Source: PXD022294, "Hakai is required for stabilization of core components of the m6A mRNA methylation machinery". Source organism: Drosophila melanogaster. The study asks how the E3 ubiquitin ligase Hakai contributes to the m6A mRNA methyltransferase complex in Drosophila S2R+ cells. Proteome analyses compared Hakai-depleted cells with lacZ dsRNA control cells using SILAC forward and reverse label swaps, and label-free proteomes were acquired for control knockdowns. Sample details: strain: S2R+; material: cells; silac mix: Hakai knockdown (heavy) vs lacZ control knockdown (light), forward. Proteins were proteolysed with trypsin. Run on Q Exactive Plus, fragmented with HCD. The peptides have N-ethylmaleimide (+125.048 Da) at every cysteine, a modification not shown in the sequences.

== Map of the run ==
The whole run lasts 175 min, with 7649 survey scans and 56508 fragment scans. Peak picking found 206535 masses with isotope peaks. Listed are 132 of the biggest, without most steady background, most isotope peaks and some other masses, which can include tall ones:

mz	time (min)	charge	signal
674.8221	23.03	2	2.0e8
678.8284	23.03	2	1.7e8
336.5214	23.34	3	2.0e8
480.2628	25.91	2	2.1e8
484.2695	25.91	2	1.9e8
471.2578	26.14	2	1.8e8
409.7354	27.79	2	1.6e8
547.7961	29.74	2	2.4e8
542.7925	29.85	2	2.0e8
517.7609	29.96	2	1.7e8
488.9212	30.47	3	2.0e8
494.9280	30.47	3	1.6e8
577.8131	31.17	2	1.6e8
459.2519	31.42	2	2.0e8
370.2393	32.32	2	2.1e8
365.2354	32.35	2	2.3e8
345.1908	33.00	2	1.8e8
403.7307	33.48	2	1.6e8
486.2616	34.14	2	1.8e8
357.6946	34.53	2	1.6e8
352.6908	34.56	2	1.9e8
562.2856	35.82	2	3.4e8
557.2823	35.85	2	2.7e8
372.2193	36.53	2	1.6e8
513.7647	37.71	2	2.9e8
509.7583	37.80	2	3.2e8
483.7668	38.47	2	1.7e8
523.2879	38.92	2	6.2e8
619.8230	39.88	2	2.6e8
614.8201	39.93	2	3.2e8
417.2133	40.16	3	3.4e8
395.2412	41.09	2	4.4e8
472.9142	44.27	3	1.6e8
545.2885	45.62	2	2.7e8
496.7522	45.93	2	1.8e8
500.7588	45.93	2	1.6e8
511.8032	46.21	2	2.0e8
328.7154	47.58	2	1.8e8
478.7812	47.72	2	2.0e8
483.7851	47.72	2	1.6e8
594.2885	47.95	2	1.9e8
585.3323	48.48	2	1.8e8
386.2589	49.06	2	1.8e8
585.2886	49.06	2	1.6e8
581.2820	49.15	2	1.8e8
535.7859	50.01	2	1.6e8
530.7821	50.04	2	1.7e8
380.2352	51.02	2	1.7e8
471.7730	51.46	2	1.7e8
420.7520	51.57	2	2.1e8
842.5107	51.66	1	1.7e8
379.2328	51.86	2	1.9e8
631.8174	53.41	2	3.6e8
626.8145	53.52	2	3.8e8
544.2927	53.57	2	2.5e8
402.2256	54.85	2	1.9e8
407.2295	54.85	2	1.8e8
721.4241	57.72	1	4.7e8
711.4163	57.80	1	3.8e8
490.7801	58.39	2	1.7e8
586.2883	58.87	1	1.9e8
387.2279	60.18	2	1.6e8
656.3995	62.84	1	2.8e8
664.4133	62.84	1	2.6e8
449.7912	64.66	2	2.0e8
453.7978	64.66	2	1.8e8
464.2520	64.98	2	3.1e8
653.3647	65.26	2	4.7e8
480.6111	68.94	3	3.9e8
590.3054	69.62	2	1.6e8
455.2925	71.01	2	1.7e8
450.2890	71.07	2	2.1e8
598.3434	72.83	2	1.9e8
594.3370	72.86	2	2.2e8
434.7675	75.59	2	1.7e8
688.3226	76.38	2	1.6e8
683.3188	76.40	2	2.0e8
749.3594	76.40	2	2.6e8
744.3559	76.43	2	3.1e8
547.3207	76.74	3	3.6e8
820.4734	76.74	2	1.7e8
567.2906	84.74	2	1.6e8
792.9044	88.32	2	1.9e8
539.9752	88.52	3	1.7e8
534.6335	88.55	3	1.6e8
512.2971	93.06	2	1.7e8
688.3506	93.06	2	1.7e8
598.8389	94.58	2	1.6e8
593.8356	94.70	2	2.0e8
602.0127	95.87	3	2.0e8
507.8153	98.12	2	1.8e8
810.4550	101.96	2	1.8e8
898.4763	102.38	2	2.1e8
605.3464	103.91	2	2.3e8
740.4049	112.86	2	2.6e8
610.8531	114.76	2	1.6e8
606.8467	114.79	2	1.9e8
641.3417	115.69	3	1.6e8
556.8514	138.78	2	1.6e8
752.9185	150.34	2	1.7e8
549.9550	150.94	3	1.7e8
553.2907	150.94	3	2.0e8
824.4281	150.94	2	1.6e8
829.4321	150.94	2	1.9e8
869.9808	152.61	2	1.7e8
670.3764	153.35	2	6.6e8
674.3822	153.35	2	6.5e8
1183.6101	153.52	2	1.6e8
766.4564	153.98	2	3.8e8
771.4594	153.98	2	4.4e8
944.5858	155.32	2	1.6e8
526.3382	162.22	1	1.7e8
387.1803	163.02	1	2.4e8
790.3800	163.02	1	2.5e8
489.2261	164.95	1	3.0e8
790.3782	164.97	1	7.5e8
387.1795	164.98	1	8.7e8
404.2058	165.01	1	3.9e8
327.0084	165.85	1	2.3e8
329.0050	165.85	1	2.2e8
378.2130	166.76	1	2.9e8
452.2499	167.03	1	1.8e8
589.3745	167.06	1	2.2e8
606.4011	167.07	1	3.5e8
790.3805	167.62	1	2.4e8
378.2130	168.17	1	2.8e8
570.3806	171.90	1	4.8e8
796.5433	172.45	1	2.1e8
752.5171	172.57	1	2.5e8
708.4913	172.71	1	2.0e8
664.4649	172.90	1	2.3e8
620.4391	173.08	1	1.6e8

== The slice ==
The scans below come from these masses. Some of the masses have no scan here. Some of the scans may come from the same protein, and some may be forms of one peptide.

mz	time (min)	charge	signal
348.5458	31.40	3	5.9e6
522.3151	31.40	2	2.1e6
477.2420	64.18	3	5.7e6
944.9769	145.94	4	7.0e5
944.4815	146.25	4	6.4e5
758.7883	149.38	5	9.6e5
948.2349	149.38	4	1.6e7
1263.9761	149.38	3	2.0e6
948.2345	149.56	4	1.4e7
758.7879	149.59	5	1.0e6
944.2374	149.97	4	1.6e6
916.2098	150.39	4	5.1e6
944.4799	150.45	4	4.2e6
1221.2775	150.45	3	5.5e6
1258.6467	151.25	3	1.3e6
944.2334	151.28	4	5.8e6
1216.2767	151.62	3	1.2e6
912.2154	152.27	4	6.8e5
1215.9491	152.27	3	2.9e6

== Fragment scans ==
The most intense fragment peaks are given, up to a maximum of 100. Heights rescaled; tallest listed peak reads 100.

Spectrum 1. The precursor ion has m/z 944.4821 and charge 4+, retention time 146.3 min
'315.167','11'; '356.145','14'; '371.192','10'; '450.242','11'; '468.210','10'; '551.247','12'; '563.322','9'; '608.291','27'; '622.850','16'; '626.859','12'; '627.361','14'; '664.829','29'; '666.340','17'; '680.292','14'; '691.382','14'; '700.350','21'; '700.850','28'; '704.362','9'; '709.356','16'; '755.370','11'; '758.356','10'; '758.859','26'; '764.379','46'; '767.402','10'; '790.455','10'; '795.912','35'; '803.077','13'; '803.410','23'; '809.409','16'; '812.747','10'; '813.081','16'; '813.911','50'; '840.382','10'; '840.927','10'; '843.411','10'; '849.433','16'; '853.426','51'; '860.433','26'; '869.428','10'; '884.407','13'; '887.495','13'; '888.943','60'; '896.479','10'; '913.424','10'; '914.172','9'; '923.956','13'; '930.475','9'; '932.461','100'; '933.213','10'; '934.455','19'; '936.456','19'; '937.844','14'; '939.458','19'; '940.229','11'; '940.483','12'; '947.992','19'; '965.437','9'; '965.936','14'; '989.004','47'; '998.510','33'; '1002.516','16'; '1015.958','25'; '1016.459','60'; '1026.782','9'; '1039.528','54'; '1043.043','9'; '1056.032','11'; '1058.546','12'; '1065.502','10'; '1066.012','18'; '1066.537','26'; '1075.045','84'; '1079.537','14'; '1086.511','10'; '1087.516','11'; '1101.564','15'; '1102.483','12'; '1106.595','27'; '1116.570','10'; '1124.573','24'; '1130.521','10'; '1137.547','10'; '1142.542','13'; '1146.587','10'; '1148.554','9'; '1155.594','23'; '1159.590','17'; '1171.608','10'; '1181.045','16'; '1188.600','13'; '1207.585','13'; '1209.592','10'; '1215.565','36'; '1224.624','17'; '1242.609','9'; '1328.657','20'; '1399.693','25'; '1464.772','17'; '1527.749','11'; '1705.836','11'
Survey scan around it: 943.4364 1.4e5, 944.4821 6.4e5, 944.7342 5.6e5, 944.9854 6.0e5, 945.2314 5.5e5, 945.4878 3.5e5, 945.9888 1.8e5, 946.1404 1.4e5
Peptide: TMSRPVSTPEEIAQVATISAN[Deamidated]GDQAIGNLISEAM[Oxidation]KK
Probability: 90%
From: Heat shock protein 60A (Hsp60A, O02649)
Annotation:
- y6, 709.356
- y10, 1106.595
- y14^2, 767.402
- y15^2, 795.912
- y16, 1705.836
- y16^2, 853.426
- y17^2, 888.943
- y18^2, 932.461
- y19^2, 989.004
- y20^2, 1039.528
- y21^2, 1075.045
- y22^2, 1124.573
- y23^2, 1188.600
- b8, 860.433
- b11, 1215.565
- b11^2, 608.291
- b12, 1328.657
- b12^2, 664.829
- b13, 1399.693
- b13^2, 700.350
- b14, 1527.749
- b14^2, 764.379
- b15^2, 813.911
- b16^2, 849.433
- y18-NH3^2, 923.956
- y21-CH4SO^2, 1043.043
- y21-NH3^2, 1066.537
- b7-H2O^2, 371.192
- b8-NH3, 843.411
- b14-H2O^2, 755.370
- b16-NH3^2, 840.927
- b18-NH3^2, 947.992
- precursor-NH3^4, 940.229
- int(PEE), 356.145
- b13^2 iso1, 700.850
- precursor-NH3^4 iso1, 940.483

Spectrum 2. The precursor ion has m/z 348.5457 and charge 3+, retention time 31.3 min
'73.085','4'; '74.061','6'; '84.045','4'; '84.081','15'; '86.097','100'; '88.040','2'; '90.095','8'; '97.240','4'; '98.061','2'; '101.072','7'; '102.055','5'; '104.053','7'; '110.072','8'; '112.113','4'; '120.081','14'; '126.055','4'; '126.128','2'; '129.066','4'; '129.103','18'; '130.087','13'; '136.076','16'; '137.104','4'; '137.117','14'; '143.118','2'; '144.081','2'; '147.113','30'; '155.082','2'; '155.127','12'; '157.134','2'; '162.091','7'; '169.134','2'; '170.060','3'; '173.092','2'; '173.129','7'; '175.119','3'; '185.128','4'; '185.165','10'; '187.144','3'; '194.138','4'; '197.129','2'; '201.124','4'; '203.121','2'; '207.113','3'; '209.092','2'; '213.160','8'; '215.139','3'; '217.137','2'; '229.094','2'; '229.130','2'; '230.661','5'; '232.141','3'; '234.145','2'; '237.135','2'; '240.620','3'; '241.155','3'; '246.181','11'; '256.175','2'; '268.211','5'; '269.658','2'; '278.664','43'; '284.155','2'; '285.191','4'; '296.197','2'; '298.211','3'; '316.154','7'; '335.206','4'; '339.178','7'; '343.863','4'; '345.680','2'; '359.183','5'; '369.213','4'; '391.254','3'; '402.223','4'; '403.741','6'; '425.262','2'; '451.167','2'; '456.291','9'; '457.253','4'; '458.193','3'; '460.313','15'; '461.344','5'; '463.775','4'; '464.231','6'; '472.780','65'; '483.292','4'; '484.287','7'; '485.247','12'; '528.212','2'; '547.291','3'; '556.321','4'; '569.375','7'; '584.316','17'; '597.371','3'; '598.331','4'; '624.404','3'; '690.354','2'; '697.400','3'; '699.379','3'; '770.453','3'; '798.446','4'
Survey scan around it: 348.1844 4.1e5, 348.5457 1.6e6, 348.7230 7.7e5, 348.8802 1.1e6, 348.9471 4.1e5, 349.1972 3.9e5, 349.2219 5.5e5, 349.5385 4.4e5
Peptide: VGRDGVITVK
Probability: 99%
From: Heat shock protein 60A (Hsp60A, O02649) (or a close relative)
Annotation:
- y1, 147.113
- y1^2, 74.061
- y2, 246.181
- y4, 460.313
- y4^2, 230.661
- y9^2, 472.780
- b5, 485.247
- b6, 584.316
- b7, 697.400
- b8, 798.446
- y1-NH3, 130.087
- y9-H2O^2, 463.775
- a2, 129.103
- a5, 457.253
- a6, 556.321
- a8, 770.453
- int(TV-CO), 173.129
- int(VI-CO), 185.165
- int(IT-CO), 187.144
- int(IT-H2O), 197.129
- int(TV), 201.124
- int(VI), 213.160
- int(IT), 215.139
- immonium K-NH3, 84.081
- immonium L/I, 86.097
- immonium D, 88.040

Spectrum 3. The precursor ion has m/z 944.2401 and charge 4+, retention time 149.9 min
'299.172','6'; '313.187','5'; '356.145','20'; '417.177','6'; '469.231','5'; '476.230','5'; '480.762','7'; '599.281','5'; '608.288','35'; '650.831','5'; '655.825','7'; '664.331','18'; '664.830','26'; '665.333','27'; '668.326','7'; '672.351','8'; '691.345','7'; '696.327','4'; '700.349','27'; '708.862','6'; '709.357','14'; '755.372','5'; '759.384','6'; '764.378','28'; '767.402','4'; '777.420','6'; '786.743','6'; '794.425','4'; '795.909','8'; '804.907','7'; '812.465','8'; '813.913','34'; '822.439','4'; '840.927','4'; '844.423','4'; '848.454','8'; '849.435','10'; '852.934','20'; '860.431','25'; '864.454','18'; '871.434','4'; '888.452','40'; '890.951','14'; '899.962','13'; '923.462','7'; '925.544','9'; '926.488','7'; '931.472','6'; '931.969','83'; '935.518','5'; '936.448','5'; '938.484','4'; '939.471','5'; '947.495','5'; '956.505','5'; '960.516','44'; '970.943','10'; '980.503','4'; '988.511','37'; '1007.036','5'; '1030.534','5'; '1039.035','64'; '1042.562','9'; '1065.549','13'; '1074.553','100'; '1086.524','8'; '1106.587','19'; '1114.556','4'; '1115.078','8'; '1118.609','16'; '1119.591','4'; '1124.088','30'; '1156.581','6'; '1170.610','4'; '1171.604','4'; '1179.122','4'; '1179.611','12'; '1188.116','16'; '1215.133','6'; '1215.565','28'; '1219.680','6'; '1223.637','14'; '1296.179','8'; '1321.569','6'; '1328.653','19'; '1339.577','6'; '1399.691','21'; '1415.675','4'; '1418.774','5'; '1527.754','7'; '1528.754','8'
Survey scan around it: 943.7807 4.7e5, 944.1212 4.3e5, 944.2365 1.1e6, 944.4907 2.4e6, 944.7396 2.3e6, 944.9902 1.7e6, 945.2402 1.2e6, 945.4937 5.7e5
Relative to scan 1, this peptide measures about 0.97 Da lighter. Recurring here: that scan's b14, b14^2, b15^2, b16^2, y6, y10, y14^2 and y15^2. Shifted by that mass, divided by the ion's charge: that scan's y16^2 to 852.934, y17^2 to 888.452, y18^2 to 931.969, y19^2 to 988.511, y20^2 to 1039.035.
Peptide: TMSRPVSTPEEIAQVATISANGDQAIGNLISEAM[Oxidation]KK
Probability: 90%
From: Heat shock protein 60A (Hsp60A, O02649)
Annotation:
- y6, 709.357
- y7, 822.439
- y8, 935.518
- y10, 1106.587
- y11, 1219.680
- y13, 1418.774
- y14^2, 767.402
- y15^2, 795.909
- y16^2, 852.934
- y17^2, 888.452
- y18^2, 931.969
- y19^2, 988.511
- y20^2, 1039.035
- y21^2, 1074.553
- y22^2, 1124.088
- y23^2, 1188.116
- y24^2, 1223.637
- y33^4, 864.454
- b4, 476.230
- b6, 672.351
- b7, 759.384
- b8, 860.431
- b10, 1086.524
- b11, 1215.565
- b11^2, 608.288
- b12, 1328.653
- b12^2, 664.830
- b13, 1399.691
- b13^2, 700.349
- b14, 1527.754
- b14^2, 764.378
- b15^2, 813.913
- b16^2, 849.435
- b17^2, 899.962
- b18^2, 956.505
- y6-H2O, 691.345
- y16-NH3^2, 844.423
- y18-NH3^2, 923.462
- y20-CH4SO^2, 1007.036
- y21-H2O^2, 1065.549
- y22-H2O^2, 1115.078
- y23-H2O^2, 1179.122
- y23-NH3^2, 1179.611
- y24-NH3^2, 1215.133
- b9-H2O, 939.471
- b11-H2O^2, 599.281
- b12-H2O^2, 655.825
- b14-H2O^2, 755.372
- b15-H2O^2, 804.907
- b17-H2O^2, 890.951
- b18-H2O^2, 947.495
- int(AQV), 299.172
- int(IAQ), 313.187
- int(PEE), 356.145
- int(PEEI), 469.231
- int(PEEIAQ), 668.326
- b12^2 iso1, 665.333
- b14 iso1, 1528.754

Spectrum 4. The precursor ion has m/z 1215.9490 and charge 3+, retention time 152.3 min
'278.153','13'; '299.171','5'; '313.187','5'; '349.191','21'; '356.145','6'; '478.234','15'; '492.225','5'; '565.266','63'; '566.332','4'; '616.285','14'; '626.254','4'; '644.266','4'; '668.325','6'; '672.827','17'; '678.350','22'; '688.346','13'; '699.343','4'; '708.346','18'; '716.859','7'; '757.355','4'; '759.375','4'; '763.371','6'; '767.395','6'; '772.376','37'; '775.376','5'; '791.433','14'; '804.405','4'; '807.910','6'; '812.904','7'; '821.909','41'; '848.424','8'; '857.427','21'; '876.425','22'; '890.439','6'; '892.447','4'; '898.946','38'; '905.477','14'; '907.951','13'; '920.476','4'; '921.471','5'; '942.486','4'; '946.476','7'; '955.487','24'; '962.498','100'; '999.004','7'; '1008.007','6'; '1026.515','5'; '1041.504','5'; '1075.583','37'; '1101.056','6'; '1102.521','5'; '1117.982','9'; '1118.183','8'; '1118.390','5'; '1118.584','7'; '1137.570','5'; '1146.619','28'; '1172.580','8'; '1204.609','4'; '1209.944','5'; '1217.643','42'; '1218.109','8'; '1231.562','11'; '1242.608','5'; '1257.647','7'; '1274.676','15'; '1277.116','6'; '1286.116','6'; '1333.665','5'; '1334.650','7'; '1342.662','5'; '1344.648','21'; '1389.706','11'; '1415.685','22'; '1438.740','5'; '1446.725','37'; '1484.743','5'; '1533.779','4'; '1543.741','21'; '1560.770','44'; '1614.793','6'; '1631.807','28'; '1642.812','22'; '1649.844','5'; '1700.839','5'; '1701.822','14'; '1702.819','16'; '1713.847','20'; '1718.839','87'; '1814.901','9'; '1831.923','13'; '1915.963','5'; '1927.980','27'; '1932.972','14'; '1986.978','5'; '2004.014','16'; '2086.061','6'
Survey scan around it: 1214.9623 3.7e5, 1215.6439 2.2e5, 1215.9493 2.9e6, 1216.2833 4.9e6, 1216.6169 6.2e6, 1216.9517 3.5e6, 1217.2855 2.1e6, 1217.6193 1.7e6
Peptide: TM[Oxidation]SRPVSTPEEIAQVATISANGDQAIGNLISEAMK
Probability: 99%
From: Heat shock protein 60A (Hsp60A, O02649)
Annotation:
- y2, 278.153
- y3, 349.191
- y4, 478.234
- y5, 565.266
- y6, 678.350
- y7, 791.433
- y8, 905.477
- y9, 962.498
- y10, 1075.583
- y11, 1146.619
- y12, 1274.676
- y13, 1389.706
- y14, 1446.725
- y15, 1560.770
- y16, 1631.807
- y17, 1718.839
- y18, 1831.923
- y19, 1932.972
- y20, 2004.014
- b4, 492.225
- b6, 688.346
- b7, 775.376
- b8, 876.425
- b10, 1102.521
- b11, 1231.562
- b11^2, 616.285
- b12, 1344.648
- b12^2, 672.827
- b13, 1415.685
- b13^2, 708.346
- b14, 1543.741
- b14^2, 772.376
- b15, 1642.812
- b15^2, 821.909
- b16, 1713.847
- b16^2, 857.427
- b17, 1814.901
- b17^2, 907.951
- b18, 1927.980
- b19^2, 1008.007
- b20, 2086.061
- b25^2, 1286.116
- b26^2, 1342.662
- b29^2, 1484.743
- y12-NH3, 1257.647
- y16-NH3, 1614.793
- y17-H2O, 1700.839
- y17-NH3, 1701.822
- y20-NH3, 1986.978
- b13-H2O^2, 699.343
- b14-H2O^2, 763.371
- b15-H2O^2, 812.904
- b16-CH4SO, 1649.844
- b16-H2O^2, 848.424
- b17-H2O^2, 898.946
- b18-H2O^2, 955.487
- b19-H2O^2, 999.004
- b25-H2O^2, 1277.116
- b26-H2O^2, 1333.665
- precursor-H2O^3, 1209.944
- int(AQV), 299.171
- int(IAQ), 313.187
- int(PEE), 356.145
- int(PEEIAQ), 668.325
- y17-NH3 iso1, 1702.819

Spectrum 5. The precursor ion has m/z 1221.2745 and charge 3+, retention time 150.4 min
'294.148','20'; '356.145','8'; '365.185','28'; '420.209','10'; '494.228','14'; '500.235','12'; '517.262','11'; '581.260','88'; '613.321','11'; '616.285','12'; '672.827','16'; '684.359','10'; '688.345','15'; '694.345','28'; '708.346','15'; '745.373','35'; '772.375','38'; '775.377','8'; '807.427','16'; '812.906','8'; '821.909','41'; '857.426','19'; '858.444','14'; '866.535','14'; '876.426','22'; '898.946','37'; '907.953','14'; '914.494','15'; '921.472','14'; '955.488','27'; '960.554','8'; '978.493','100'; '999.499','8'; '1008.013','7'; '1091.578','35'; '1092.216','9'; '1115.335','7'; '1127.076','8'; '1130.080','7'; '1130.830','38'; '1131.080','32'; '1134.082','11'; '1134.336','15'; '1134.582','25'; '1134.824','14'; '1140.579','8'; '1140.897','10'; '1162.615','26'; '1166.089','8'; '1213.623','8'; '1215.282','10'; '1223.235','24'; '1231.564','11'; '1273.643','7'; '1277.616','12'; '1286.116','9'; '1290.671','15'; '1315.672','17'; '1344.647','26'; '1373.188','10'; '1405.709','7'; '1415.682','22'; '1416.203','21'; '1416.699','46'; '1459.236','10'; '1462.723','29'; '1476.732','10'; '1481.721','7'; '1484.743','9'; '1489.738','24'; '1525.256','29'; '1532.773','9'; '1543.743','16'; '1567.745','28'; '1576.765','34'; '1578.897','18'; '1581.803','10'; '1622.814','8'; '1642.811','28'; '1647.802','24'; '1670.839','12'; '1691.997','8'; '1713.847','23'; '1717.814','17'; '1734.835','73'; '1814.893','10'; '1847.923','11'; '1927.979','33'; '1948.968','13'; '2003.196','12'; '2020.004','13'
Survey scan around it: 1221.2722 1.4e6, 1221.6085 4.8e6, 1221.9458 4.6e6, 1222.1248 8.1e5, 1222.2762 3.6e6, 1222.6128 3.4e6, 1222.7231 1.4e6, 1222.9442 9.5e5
Compared with scan 4, the neutral mass is about 15.98 Da heavier. Recurring here: scan 4's b16, b16^2, b17, b17^2, b18, b19^2, b25^2 and b29^2. Shifted by that mass: that scan's y7 to 807.427, y8 to 921.472, y9 to 978.493, y10 to 1091.578, y11 to 1162.615.
Peptide: TM[Oxidation]SRPVSTPEEIAQVATISANGDQAIGNLISEAM[Oxidation]K
Probability: 99%
From: Heat shock protein 60A (Hsp60A, O02649)
Annotation:
- y2, 294.148
- y3, 365.185
- y4, 494.228
- y5, 581.260
- y6, 694.345
- y7, 807.427
- y8, 921.472
- y9, 978.493
- y10, 1091.578
- y11, 1162.615
- y12, 1290.671
- y13, 1405.709
- y14, 1462.723
- y15, 1576.765
- y16, 1647.802
- y17, 1734.835
- y18, 1847.923
- y19, 1948.968
- y20, 2020.004
- b6, 688.345
- b7, 775.377
- b8, 876.426
- b11, 1231.564
- b11^2, 616.285
- b12, 1344.647
- b12^2, 672.827
- b13, 1415.682
- b13^2, 708.346
- b14, 1543.743
- b14^2, 772.375
- b15, 1642.811
- b15^2, 821.909
- b16, 1713.847
- b16^2, 857.426
- b17, 1814.893
- b17^2, 907.953
- b18, 1927.979
- b19^2, 1008.013
- b25^2, 1286.116
- b29^2, 1484.743
- y5-CH4SO, 517.262
- y9-CH4SO, 914.494
- y12-NH3, 1273.643
- y17-CH4SO, 1670.839
- y17-NH3, 1717.814
- b15-H2O^2, 812.906
- b17-H2O^2, 898.946
- b18-H2O^2, 955.488
- b19-NH3^2, 999.499
- b25-NH3^2, 1277.616
- b30-NH3^2, 1532.773
- int(PEE), 356.145

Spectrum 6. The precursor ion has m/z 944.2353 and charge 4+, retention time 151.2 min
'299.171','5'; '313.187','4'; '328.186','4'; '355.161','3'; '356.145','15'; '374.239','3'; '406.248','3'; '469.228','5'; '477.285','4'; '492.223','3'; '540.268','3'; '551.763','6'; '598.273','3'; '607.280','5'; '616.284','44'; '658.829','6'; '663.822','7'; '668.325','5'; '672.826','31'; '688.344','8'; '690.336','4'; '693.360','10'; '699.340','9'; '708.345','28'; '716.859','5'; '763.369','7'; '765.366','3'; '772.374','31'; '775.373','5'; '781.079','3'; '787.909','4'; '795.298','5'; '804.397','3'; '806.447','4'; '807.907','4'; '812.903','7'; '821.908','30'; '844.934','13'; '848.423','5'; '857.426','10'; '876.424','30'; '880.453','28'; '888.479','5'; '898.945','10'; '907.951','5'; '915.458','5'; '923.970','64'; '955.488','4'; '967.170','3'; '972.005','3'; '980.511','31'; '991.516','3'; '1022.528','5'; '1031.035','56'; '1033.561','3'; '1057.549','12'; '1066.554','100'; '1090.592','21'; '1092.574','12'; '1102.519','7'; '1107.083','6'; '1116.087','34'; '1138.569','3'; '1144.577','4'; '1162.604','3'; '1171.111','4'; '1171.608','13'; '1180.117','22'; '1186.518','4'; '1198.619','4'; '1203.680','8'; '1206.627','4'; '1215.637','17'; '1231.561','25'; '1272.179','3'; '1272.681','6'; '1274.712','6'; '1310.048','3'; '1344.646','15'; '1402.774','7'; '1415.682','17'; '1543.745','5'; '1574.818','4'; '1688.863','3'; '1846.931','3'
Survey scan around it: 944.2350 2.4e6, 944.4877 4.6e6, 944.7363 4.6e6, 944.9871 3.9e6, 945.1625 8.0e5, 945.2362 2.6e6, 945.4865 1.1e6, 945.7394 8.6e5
Compared with scan 5, the neutral mass is about 112.11 Da heavier. Shared peaks include scan 5's b12^2, b13, b13^2, b14, b14^2, b15^2, b16^2 and b17^2. Shifted by that mass: that scan's y2 to 406.248 (y3 here), y3 to 477.285 (y4 here), y5 to 693.360 (y6 here), y6 to 806.447 (y7 here), y8 to 1033.561 (y9 here).
Peptide: TM[Oxidation]SRPVSTPEEIAQVATISANGDQAIGNLISEAMKK
Probability: 99%
From: Heat shock protein 60A (Hsp60A, O02649)
Annotation:
- y3, 406.248
- y4, 477.285
- y6, 693.360
- y7, 806.447
- y9, 1033.561
- y10, 1090.592
- y11, 1203.680
- y12, 1274.712
- y13, 1402.774
- y15, 1574.818
- y15^2, 787.909
- y16, 1688.863
- y16^2, 844.934
- y17^2, 880.453
- y18, 1846.931
- y18^2, 923.970
- y19^2, 980.511
- y20^2, 1031.035
- y21^2, 1066.554
- y22^2, 1116.087
- y23^2, 1180.117
- y24^2, 1215.637
- y25^2, 1272.179
- b4, 492.223
- b6, 688.344
- b7, 775.373
- b8, 876.424
- b10, 1102.519
- b10^2, 551.763
- b11, 1231.561
- b11^2, 616.284
- b12, 1344.646
- b12^2, 672.826
- b13, 1415.682
- b13^2, 708.345
- b14, 1543.745
- b14^2, 772.374
- b15^2, 821.908
- b16^2, 857.426
- b17^2, 907.951
- y18-NH3^2, 915.458
- y19-NH3^2, 972.005
- y20-NH3^2, 1022.528
- y21-H2O^2, 1057.549
- y22-H2O^2, 1107.083
- y23-H2O^2, 1171.111
- y23-NH3^2, 1171.608
- y24-H2O^2, 1206.627
- b11-H2O^2, 607.280
- b12-H2O^2, 663.822
- b13-H2O^2, 699.340
- b14-H2O^2, 763.369
- b15-H2O^2, 812.903
- b16-H2O^2, 848.423
- b17-H2O^2, 898.945
- b18-H2O^2, 955.488
- int(AQV), 299.171
- int(IAQ), 313.187
- int(PEE), 356.145
- int(PEEI), 469.228
- int(PEEIA), 540.268
- int(PEEIAQ), 668.325
- y25^2 iso1, 1272.681

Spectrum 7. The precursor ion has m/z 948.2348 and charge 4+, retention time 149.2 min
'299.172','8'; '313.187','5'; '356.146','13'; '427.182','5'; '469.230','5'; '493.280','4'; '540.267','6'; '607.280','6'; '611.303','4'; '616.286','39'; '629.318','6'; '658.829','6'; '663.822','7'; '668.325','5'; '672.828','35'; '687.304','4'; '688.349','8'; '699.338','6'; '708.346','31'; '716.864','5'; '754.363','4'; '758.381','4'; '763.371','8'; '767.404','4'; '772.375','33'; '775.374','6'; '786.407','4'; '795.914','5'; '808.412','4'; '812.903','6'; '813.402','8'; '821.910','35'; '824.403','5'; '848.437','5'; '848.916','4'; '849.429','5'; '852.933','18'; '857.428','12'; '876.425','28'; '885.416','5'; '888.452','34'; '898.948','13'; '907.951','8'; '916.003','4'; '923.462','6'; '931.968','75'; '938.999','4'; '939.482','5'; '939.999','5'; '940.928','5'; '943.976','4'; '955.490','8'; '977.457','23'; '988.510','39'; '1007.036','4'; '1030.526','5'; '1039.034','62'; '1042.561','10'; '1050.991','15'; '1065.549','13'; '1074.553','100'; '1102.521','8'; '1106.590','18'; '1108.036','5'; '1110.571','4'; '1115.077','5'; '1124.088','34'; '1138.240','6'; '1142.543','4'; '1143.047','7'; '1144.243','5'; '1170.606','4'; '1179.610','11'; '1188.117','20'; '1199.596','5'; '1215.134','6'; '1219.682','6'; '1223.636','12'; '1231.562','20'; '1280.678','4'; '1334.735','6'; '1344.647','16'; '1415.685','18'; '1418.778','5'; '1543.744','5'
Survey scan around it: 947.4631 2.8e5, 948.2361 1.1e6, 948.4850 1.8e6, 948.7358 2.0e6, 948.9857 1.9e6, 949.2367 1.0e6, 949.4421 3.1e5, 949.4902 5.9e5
Against scan 3, the neutral mass is about 15.98 Da heavier. Recurring here: that scan's y17^2, y18^2, y19^2, y20^2, y21^2, y22^2, y23^2 and y24^2. Moved by the same mass, divided by the ion's charge: that scan's b7 to 775.374, b8 to 876.425, b10 to 1102.521, b11 to 1231.562, b11^2 to 616.286.
Peptide: TM[Oxidation]SRPVSTPEEIAQVATISANGDQAIGNLISEAM[Oxidation]KK
Probability: 99%
From: Heat shock protein 60A (Hsp60A, O02649)
Annotation:
- y4, 493.280
- y10, 1106.590
- y11, 1219.682
- y13, 1418.778
- y14^2, 767.404
- y15^2, 795.914
- y16^2, 852.933
- y17^2, 888.452
- y18^2, 931.968
- y19^2, 988.510
- y20^2, 1039.034
- y21^2, 1074.553
- y22^2, 1124.088
- y23^2, 1188.117
- y24^2, 1223.636
- b6, 688.349
- b7, 775.374
- b8, 876.425
- b10, 1102.521
- b11, 1231.562
- b11^2, 616.286
- b12, 1344.647
- b12^2, 672.828
- b13, 1415.685
- b13^2, 708.346
- b14, 1543.744
- b14^2, 772.375
- b15^2, 821.910
- b16^2, 857.428
- b17^2, 907.951
- y18-NH3^2, 923.462
- y20-CH4SO^2, 1007.036
- y20-NH3^2, 1030.526
- y21-CH4SO^2, 1042.561
- y21-H2O^2, 1065.549
- y22-H2O^2, 1115.077
- y23-NH3^2, 1179.610
- b11-H2O^2, 607.280
- b12-H2O^2, 663.822
- b13-H2O^2, 699.338
- b14-H2O^2, 763.371
- b15-H2O^2, 812.903
- b15-NH3^2, 813.402
- b16-NH3^2, 848.916
- b17-H2O^2, 898.948
- b18-H2O^2, 955.490
- precursor-NH3^4, 943.976
- int(AQV), 299.172
- int(IAQ), 313.187
- int(PEE), 356.146
- int(PEEI), 469.230
- int(PEEIA), 540.267
- int(PVSTPE), 611.303
- int(PEEIAQ), 668.325

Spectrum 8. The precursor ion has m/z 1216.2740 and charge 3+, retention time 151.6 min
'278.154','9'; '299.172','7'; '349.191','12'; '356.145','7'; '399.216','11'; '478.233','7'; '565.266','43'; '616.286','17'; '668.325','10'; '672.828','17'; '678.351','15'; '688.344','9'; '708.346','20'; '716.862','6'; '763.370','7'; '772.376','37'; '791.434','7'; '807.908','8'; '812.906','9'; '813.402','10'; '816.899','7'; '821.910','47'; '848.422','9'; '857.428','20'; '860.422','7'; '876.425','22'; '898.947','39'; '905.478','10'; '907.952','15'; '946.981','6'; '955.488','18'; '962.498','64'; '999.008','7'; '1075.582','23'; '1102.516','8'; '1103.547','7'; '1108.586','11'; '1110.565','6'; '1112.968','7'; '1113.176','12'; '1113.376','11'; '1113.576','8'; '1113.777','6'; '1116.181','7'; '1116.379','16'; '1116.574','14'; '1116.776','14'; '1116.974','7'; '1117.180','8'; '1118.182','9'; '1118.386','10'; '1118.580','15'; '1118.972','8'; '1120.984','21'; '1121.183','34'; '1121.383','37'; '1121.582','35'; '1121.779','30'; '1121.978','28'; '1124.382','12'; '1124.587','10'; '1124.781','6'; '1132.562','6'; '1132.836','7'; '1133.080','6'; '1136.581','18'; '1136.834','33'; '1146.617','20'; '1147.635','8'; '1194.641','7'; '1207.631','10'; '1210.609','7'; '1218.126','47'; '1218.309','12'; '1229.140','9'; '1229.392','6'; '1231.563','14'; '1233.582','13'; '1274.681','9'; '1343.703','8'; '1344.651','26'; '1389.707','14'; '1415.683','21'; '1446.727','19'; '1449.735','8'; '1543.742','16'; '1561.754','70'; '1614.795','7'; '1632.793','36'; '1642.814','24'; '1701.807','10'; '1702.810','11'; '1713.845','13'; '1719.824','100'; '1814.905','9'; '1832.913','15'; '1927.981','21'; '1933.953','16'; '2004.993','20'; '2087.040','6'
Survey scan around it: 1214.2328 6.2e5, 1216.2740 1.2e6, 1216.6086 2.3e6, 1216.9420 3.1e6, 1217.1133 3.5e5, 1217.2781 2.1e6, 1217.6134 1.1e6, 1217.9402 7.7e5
Relative to scan 4, this peptide measures about 0.97 Da heavier. Shared peaks include scan 4's y7, y8, y9, y10, y11, y12, y13 and y14. Shifted by that mass: that scan's y15 to 1561.754, y16 to 1632.793, y17 to 1719.824, y18 to 1832.913, y19 to 1933.953.
Peptide: TM[Oxidation]SRPVSTPEEIAQVATISAN[Deamidated]GDQAIGNLISEAMK
Probability: 98%
From: Heat shock protein 60A (Hsp60A, O02649)
Annotation:
- y2, 278.154
- y3, 349.191
- y4, 478.233
- y5, 565.266
- y6, 678.351
- y7, 791.434
- y8, 905.478
- y9, 962.498
- y10, 1075.582
- y11, 1146.617
- y12, 1274.681
- y13, 1389.707
- y14, 1446.727
- y15, 1561.754
- y16, 1632.793
- y16^2, 816.899
- y17, 1719.824
- y17^2, 860.422
- y18, 1832.913
- y19, 1933.953
- y20, 2004.993
- b6, 688.344
- b8, 876.425
- b10, 1102.516
- b11, 1231.563
- b11^2, 616.286
- b12, 1344.651
- b12^2, 672.828
- b13, 1415.683
- b13^2, 708.346
- b14, 1543.742
- b14^2, 772.376
- b15, 1642.814
- b15^2, 821.910
- b16, 1713.845
- b16^2, 857.428
- b17, 1814.905
- b17^2, 907.952
- b18, 1927.981
- y16-H2O, 1614.795
- y17-H2O, 1701.807
- y17-NH3, 1702.810
- y21-NH3, 2087.040
- b14-H2O^2, 763.370
- b15-H2O^2, 812.906
- b15-NH3^2, 813.402
- b16-H2O^2, 848.422
- b17-H2O^2, 898.947
- b18-H2O^2, 955.488
- b19-H2O^2, 999.008
- int(AQV), 299.172
- int(PEE), 356.145
- int(PEEIAQ), 668.325

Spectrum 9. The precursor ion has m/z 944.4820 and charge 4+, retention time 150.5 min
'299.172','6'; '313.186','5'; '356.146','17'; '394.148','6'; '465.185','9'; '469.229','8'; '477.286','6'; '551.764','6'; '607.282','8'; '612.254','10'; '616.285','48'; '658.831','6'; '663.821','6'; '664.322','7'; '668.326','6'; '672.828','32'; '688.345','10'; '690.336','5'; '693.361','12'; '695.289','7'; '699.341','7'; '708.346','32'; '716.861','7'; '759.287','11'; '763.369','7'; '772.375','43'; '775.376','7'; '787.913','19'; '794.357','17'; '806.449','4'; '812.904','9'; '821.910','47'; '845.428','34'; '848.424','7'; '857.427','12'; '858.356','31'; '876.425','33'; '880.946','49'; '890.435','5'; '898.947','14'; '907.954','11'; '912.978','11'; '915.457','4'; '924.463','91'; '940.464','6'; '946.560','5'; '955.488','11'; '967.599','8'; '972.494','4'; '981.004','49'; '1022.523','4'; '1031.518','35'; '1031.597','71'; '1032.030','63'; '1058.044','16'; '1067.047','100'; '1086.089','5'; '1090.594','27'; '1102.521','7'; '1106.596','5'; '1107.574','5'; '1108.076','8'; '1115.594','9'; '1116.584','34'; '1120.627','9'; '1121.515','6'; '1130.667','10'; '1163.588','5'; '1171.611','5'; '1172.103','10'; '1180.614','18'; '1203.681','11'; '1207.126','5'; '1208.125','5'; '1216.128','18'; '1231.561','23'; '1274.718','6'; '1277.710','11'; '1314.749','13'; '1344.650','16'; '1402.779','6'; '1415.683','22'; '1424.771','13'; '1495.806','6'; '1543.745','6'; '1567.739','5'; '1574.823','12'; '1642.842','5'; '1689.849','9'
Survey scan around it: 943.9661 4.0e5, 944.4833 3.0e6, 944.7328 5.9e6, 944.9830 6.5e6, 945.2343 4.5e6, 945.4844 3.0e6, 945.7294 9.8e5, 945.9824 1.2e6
Relative to scan 6, the neutral mass is about 0.99 Da heavier. Recurring here: scan 6's y6, y7, y10, y11, y12, y13, y15 and y15^2. Moved by the same mass, divided by the ion's charge: scan 6's y16 to 1689.849, y16^2 to 845.428, y17^2 to 880.946, y18^2 to 924.463, y19^2 to 981.004.
Peptide: TM[Oxidation]SRPVSTPEEIAQVATISAN[Deamidated]GDQAIGNLISEAMKK
Probability: 98%
From: Heat shock protein 60A (Hsp60A, O02649)
Annotation:
- y4, 477.286
- y6, 693.361
- y7, 806.449
- y10, 1090.594
- y11, 1203.681
- y12, 1274.718
- y13, 1402.779
- y15, 1574.823
- y15^2, 787.913
- y16, 1689.849
- y16^2, 845.428
- y17^2, 880.946
- y18^2, 924.463
- y19^2, 981.004
- y21^2, 1067.047
- y22^2, 1116.584
- y23^2, 1180.614
- y24^2, 1216.128
- b6, 688.345
- b7, 775.376
- b8, 876.425
- b10, 1102.521
- b10^2, 551.764
- b11, 1231.561
- b11^2, 616.285
- b12, 1344.650
- b12^2, 672.828
- b13, 1415.683
- b13^2, 708.346
- b14, 1543.745
- b14^2, 772.375
- b15^2, 821.910
- b16^2, 857.427
- b17^2, 907.954
- y18-H2O^2, 915.457
- y19-NH3^2, 972.494
- y20-H2O^2, 1022.523
- y21-H2O^2, 1058.044
- y22-H2O^2, 1107.574
- y22-NH3^2, 1108.076
- y23-H2O^2, 1171.611
- y23-NH3^2, 1172.103
- y24-H2O^2, 1207.126
- b11-H2O^2, 607.282
- b12-H2O^2, 663.821
- b13-H2O^2, 699.341
- b14-H2O^2, 763.369
- b15-H2O^2, 812.904
- b16-H2O^2, 848.424
- b17-H2O^2, 898.947
- b18-H2O^2, 955.488
- int(AQV), 299.172
- int(IAQ), 313.186
- int(PEE), 356.146
- int(PEEI), 469.229
- int(PEEIAQ), 668.326
- b12-H2O^2 iso1, 664.322

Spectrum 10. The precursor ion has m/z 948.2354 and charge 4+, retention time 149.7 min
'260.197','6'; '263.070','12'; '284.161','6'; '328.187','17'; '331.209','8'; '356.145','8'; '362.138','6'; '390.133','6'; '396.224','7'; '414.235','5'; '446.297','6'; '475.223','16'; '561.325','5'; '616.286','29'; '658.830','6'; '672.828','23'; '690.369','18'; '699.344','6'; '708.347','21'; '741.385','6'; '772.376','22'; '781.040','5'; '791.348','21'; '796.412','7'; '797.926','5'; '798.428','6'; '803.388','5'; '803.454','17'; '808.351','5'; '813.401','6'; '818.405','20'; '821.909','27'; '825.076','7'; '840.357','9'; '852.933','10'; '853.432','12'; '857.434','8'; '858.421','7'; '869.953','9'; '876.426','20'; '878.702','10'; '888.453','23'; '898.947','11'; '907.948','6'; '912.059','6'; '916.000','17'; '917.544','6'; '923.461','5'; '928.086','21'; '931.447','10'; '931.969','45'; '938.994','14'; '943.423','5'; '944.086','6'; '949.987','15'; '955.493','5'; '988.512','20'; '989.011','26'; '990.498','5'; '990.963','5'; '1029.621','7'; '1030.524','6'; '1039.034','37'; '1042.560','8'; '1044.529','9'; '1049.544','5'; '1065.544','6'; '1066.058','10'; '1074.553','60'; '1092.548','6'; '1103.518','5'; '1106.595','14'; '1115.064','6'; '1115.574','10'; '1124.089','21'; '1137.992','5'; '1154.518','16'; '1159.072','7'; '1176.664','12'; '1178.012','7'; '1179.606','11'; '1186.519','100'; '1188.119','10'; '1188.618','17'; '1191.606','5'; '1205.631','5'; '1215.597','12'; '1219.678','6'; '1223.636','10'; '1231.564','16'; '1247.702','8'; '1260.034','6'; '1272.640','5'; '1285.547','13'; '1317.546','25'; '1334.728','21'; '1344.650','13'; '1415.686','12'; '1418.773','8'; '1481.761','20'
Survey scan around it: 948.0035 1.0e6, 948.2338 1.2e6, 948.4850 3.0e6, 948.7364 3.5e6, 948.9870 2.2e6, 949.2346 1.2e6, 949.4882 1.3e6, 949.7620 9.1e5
The same precursor as scan 7 and at about the same time. Shared peaks include that scan's y17^2, y18^2, y19^2, y20^2, y21^2, y22^2, y23^2 and y24^2.
Peptide: TM[Oxidation]SRPVSTPEEIAQVATISANGDQAIGNLISEAM[Oxidation]KK
Probability: 90%
From: Heat shock protein 60A (Hsp60A, O02649)
Annotation:
- y10, 1106.595
- y11, 1219.678
- y13, 1418.773
- y16^2, 852.933
- y17^2, 888.453
- y18^2, 931.969
- y19^2, 988.512
- y20^2, 1039.034
- y21^2, 1074.553
- y22^2, 1124.089
- y23^2, 1188.119
- y24^2, 1223.636
- b8, 876.426
- b11, 1231.564
- b11^2, 616.286
- b12, 1344.650
- b12^2, 672.828
- b13, 1415.686
- b13^2, 708.347
- b14^2, 772.376
- b15^2, 821.909
- b16^2, 857.434
- b17^2, 907.948
- y18-NH3^2, 923.461
- y20-NH3^2, 1030.524
- y21-CH4SO^2, 1042.560
- y21-H2O^2, 1065.544
- y22-NH3^2, 1115.574
- y23-NH3^2, 1179.606
- b8-H2O, 858.421
- b13-H2O^2, 699.344
- b15-NH3^2, 813.401
- b17-H2O^2, 898.947
- b18-H2O^2, 955.493
- int(PVS), 284.161
- int(PEE), 356.145
- y16^2 iso1, 853.432
- y19^2 iso1, 989.011
- y23^2 iso1, 1188.618

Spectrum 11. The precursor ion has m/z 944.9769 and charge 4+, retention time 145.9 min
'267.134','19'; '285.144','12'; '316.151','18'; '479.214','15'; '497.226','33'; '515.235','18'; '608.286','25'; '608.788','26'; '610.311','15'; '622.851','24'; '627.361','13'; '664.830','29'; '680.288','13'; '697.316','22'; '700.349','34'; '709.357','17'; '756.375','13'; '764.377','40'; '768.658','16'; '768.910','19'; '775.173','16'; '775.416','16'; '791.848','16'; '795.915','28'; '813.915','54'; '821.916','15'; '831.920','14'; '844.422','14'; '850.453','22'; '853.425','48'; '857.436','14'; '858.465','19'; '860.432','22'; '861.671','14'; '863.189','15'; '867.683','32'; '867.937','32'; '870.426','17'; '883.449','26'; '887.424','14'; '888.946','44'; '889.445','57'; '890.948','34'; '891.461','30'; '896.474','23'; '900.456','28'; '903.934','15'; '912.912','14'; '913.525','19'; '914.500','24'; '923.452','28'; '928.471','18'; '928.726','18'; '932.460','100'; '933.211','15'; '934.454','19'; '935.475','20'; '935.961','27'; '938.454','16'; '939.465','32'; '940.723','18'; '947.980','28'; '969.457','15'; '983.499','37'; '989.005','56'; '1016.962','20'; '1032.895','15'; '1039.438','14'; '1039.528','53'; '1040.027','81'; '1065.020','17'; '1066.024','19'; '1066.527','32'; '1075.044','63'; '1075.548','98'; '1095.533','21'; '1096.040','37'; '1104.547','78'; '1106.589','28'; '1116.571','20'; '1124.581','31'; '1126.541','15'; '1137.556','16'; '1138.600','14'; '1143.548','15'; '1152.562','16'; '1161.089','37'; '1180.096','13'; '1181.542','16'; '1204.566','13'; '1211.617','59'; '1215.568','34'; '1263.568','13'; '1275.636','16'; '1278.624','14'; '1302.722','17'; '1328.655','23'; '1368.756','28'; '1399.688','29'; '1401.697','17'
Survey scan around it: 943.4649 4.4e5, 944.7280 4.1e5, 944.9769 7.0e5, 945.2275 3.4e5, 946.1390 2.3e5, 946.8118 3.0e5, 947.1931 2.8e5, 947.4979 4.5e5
Peptide: TMSRPVSTPEEIAQVATISAN[Deamidated]GDQAIGNLISEAM[Oxidation]KK as its M+2 isotope
Probability: 90%
From: Heat shock protein 60A (Hsp60A, O02649)
Annotation:
- y6, 709.357
- y10, 1106.589
- y15^2, 795.915
- y16^2, 853.425
- y17^2, 888.946
- y18^2, 932.460
- y19^2, 989.005
- y20^2, 1039.528
- y21^2, 1075.044
- y22^2, 1124.581
- b8, 860.432
- b11, 1215.568
- b11^2, 608.286
- b12, 1328.655
- b12^2, 664.830
- b13, 1399.688
- b13^2, 700.349
- b14^2, 764.377
- b15^2, 813.915
- b25^2, 1278.624
- y16-H2O^2, 844.422
- y18-CH4SO^2, 900.456
- y18-H2O^2, 923.452
- y21-NH3^2, 1066.527
- y23-NH3^2, 1180.096
- b9-H2O, 939.465
- b17-H2O^2, 890.948
- b18-NH3^2, 947.980
- b11^2 iso1, 608.788
- y17^2 iso1, 889.445
- y20^2 iso1, 1040.027
- y21^2 iso1, 1075.548

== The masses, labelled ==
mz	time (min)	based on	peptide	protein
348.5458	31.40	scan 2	VGRDGVITVK	Hsp60A (or a close relative)
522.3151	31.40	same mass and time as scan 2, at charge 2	VGRDGVITVK	Hsp60A (or a close relative)
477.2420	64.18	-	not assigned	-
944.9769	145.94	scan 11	TMSRPVSTPEEIAQVATISAN[Deamidated]GDQAIGNLISEAM[Oxidation]KK as its M+2 isotope	Hsp60A
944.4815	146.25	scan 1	TMSRPVSTPEEIAQVATISAN[Deamidated]GDQAIGNLISEAM[Oxidation]KK	Hsp60A
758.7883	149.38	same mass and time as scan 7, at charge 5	TM[Oxidation]SRPVSTPEEIAQVATISANGDQAIGNLISEAM[Oxidation]KK	Hsp60A
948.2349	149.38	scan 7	TM[Oxidation]SRPVSTPEEIAQVATISANGDQAIGNLISEAM[Oxidation]KK	Hsp60A
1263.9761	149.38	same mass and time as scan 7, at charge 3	TM[Oxidation]SRPVSTPEEIAQVATISANGDQAIGNLISEAM[Oxidation]KK	Hsp60A
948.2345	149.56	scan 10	TM[Oxidation]SRPVSTPEEIAQVATISANGDQAIGNLISEAM[Oxidation]KK	Hsp60A
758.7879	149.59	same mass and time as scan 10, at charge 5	TM[Oxidation]SRPVSTPEEIAQVATISANGDQAIGNLISEAM[Oxidation]KK	Hsp60A
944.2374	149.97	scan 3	TMSRPVSTPEEIAQVATISANGDQAIGNLISEAM[Oxidation]KK	Hsp60A
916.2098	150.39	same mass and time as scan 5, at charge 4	TM[Oxidation]SRPVSTPEEIAQVATISANGDQAIGNLISEAM[Oxidation]K	Hsp60A
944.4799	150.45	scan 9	TM[Oxidation]SRPVSTPEEIAQVATISAN[Deamidated]GDQAIGNLISEAMKK	Hsp60A
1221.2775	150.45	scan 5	TM[Oxidation]SRPVSTPEEIAQVATISANGDQAIGNLISEAM[Oxidation]K	Hsp60A
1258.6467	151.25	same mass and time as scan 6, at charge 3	TM[Oxidation]SRPVSTPEEIAQVATISANGDQAIGNLISEAMKK	Hsp60A
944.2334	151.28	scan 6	TM[Oxidation]SRPVSTPEEIAQVATISANGDQAIGNLISEAMKK	Hsp60A
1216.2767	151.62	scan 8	TM[Oxidation]SRPVSTPEEIAQVATISAN[Deamidated]GDQAIGNLISEAMK	Hsp60A
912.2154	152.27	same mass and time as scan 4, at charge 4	TM[Oxidation]SRPVSTPEEIAQVATISANGDQAIGNLISEAMK	Hsp60A
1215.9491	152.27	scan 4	TM[Oxidation]SRPVSTPEEIAQVATISANGDQAIGNLISEAMK	Hsp60A

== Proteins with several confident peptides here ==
- Scans 1, 2, 3, 4, 5, 6, 7, 8, 9, 10 and 11: 3 peptides of Heat shock protein 60A (Hsp60A, O02649). These scans cover residues 153-198 of its 573 residues. 1 of the peptides could also come from a close relative.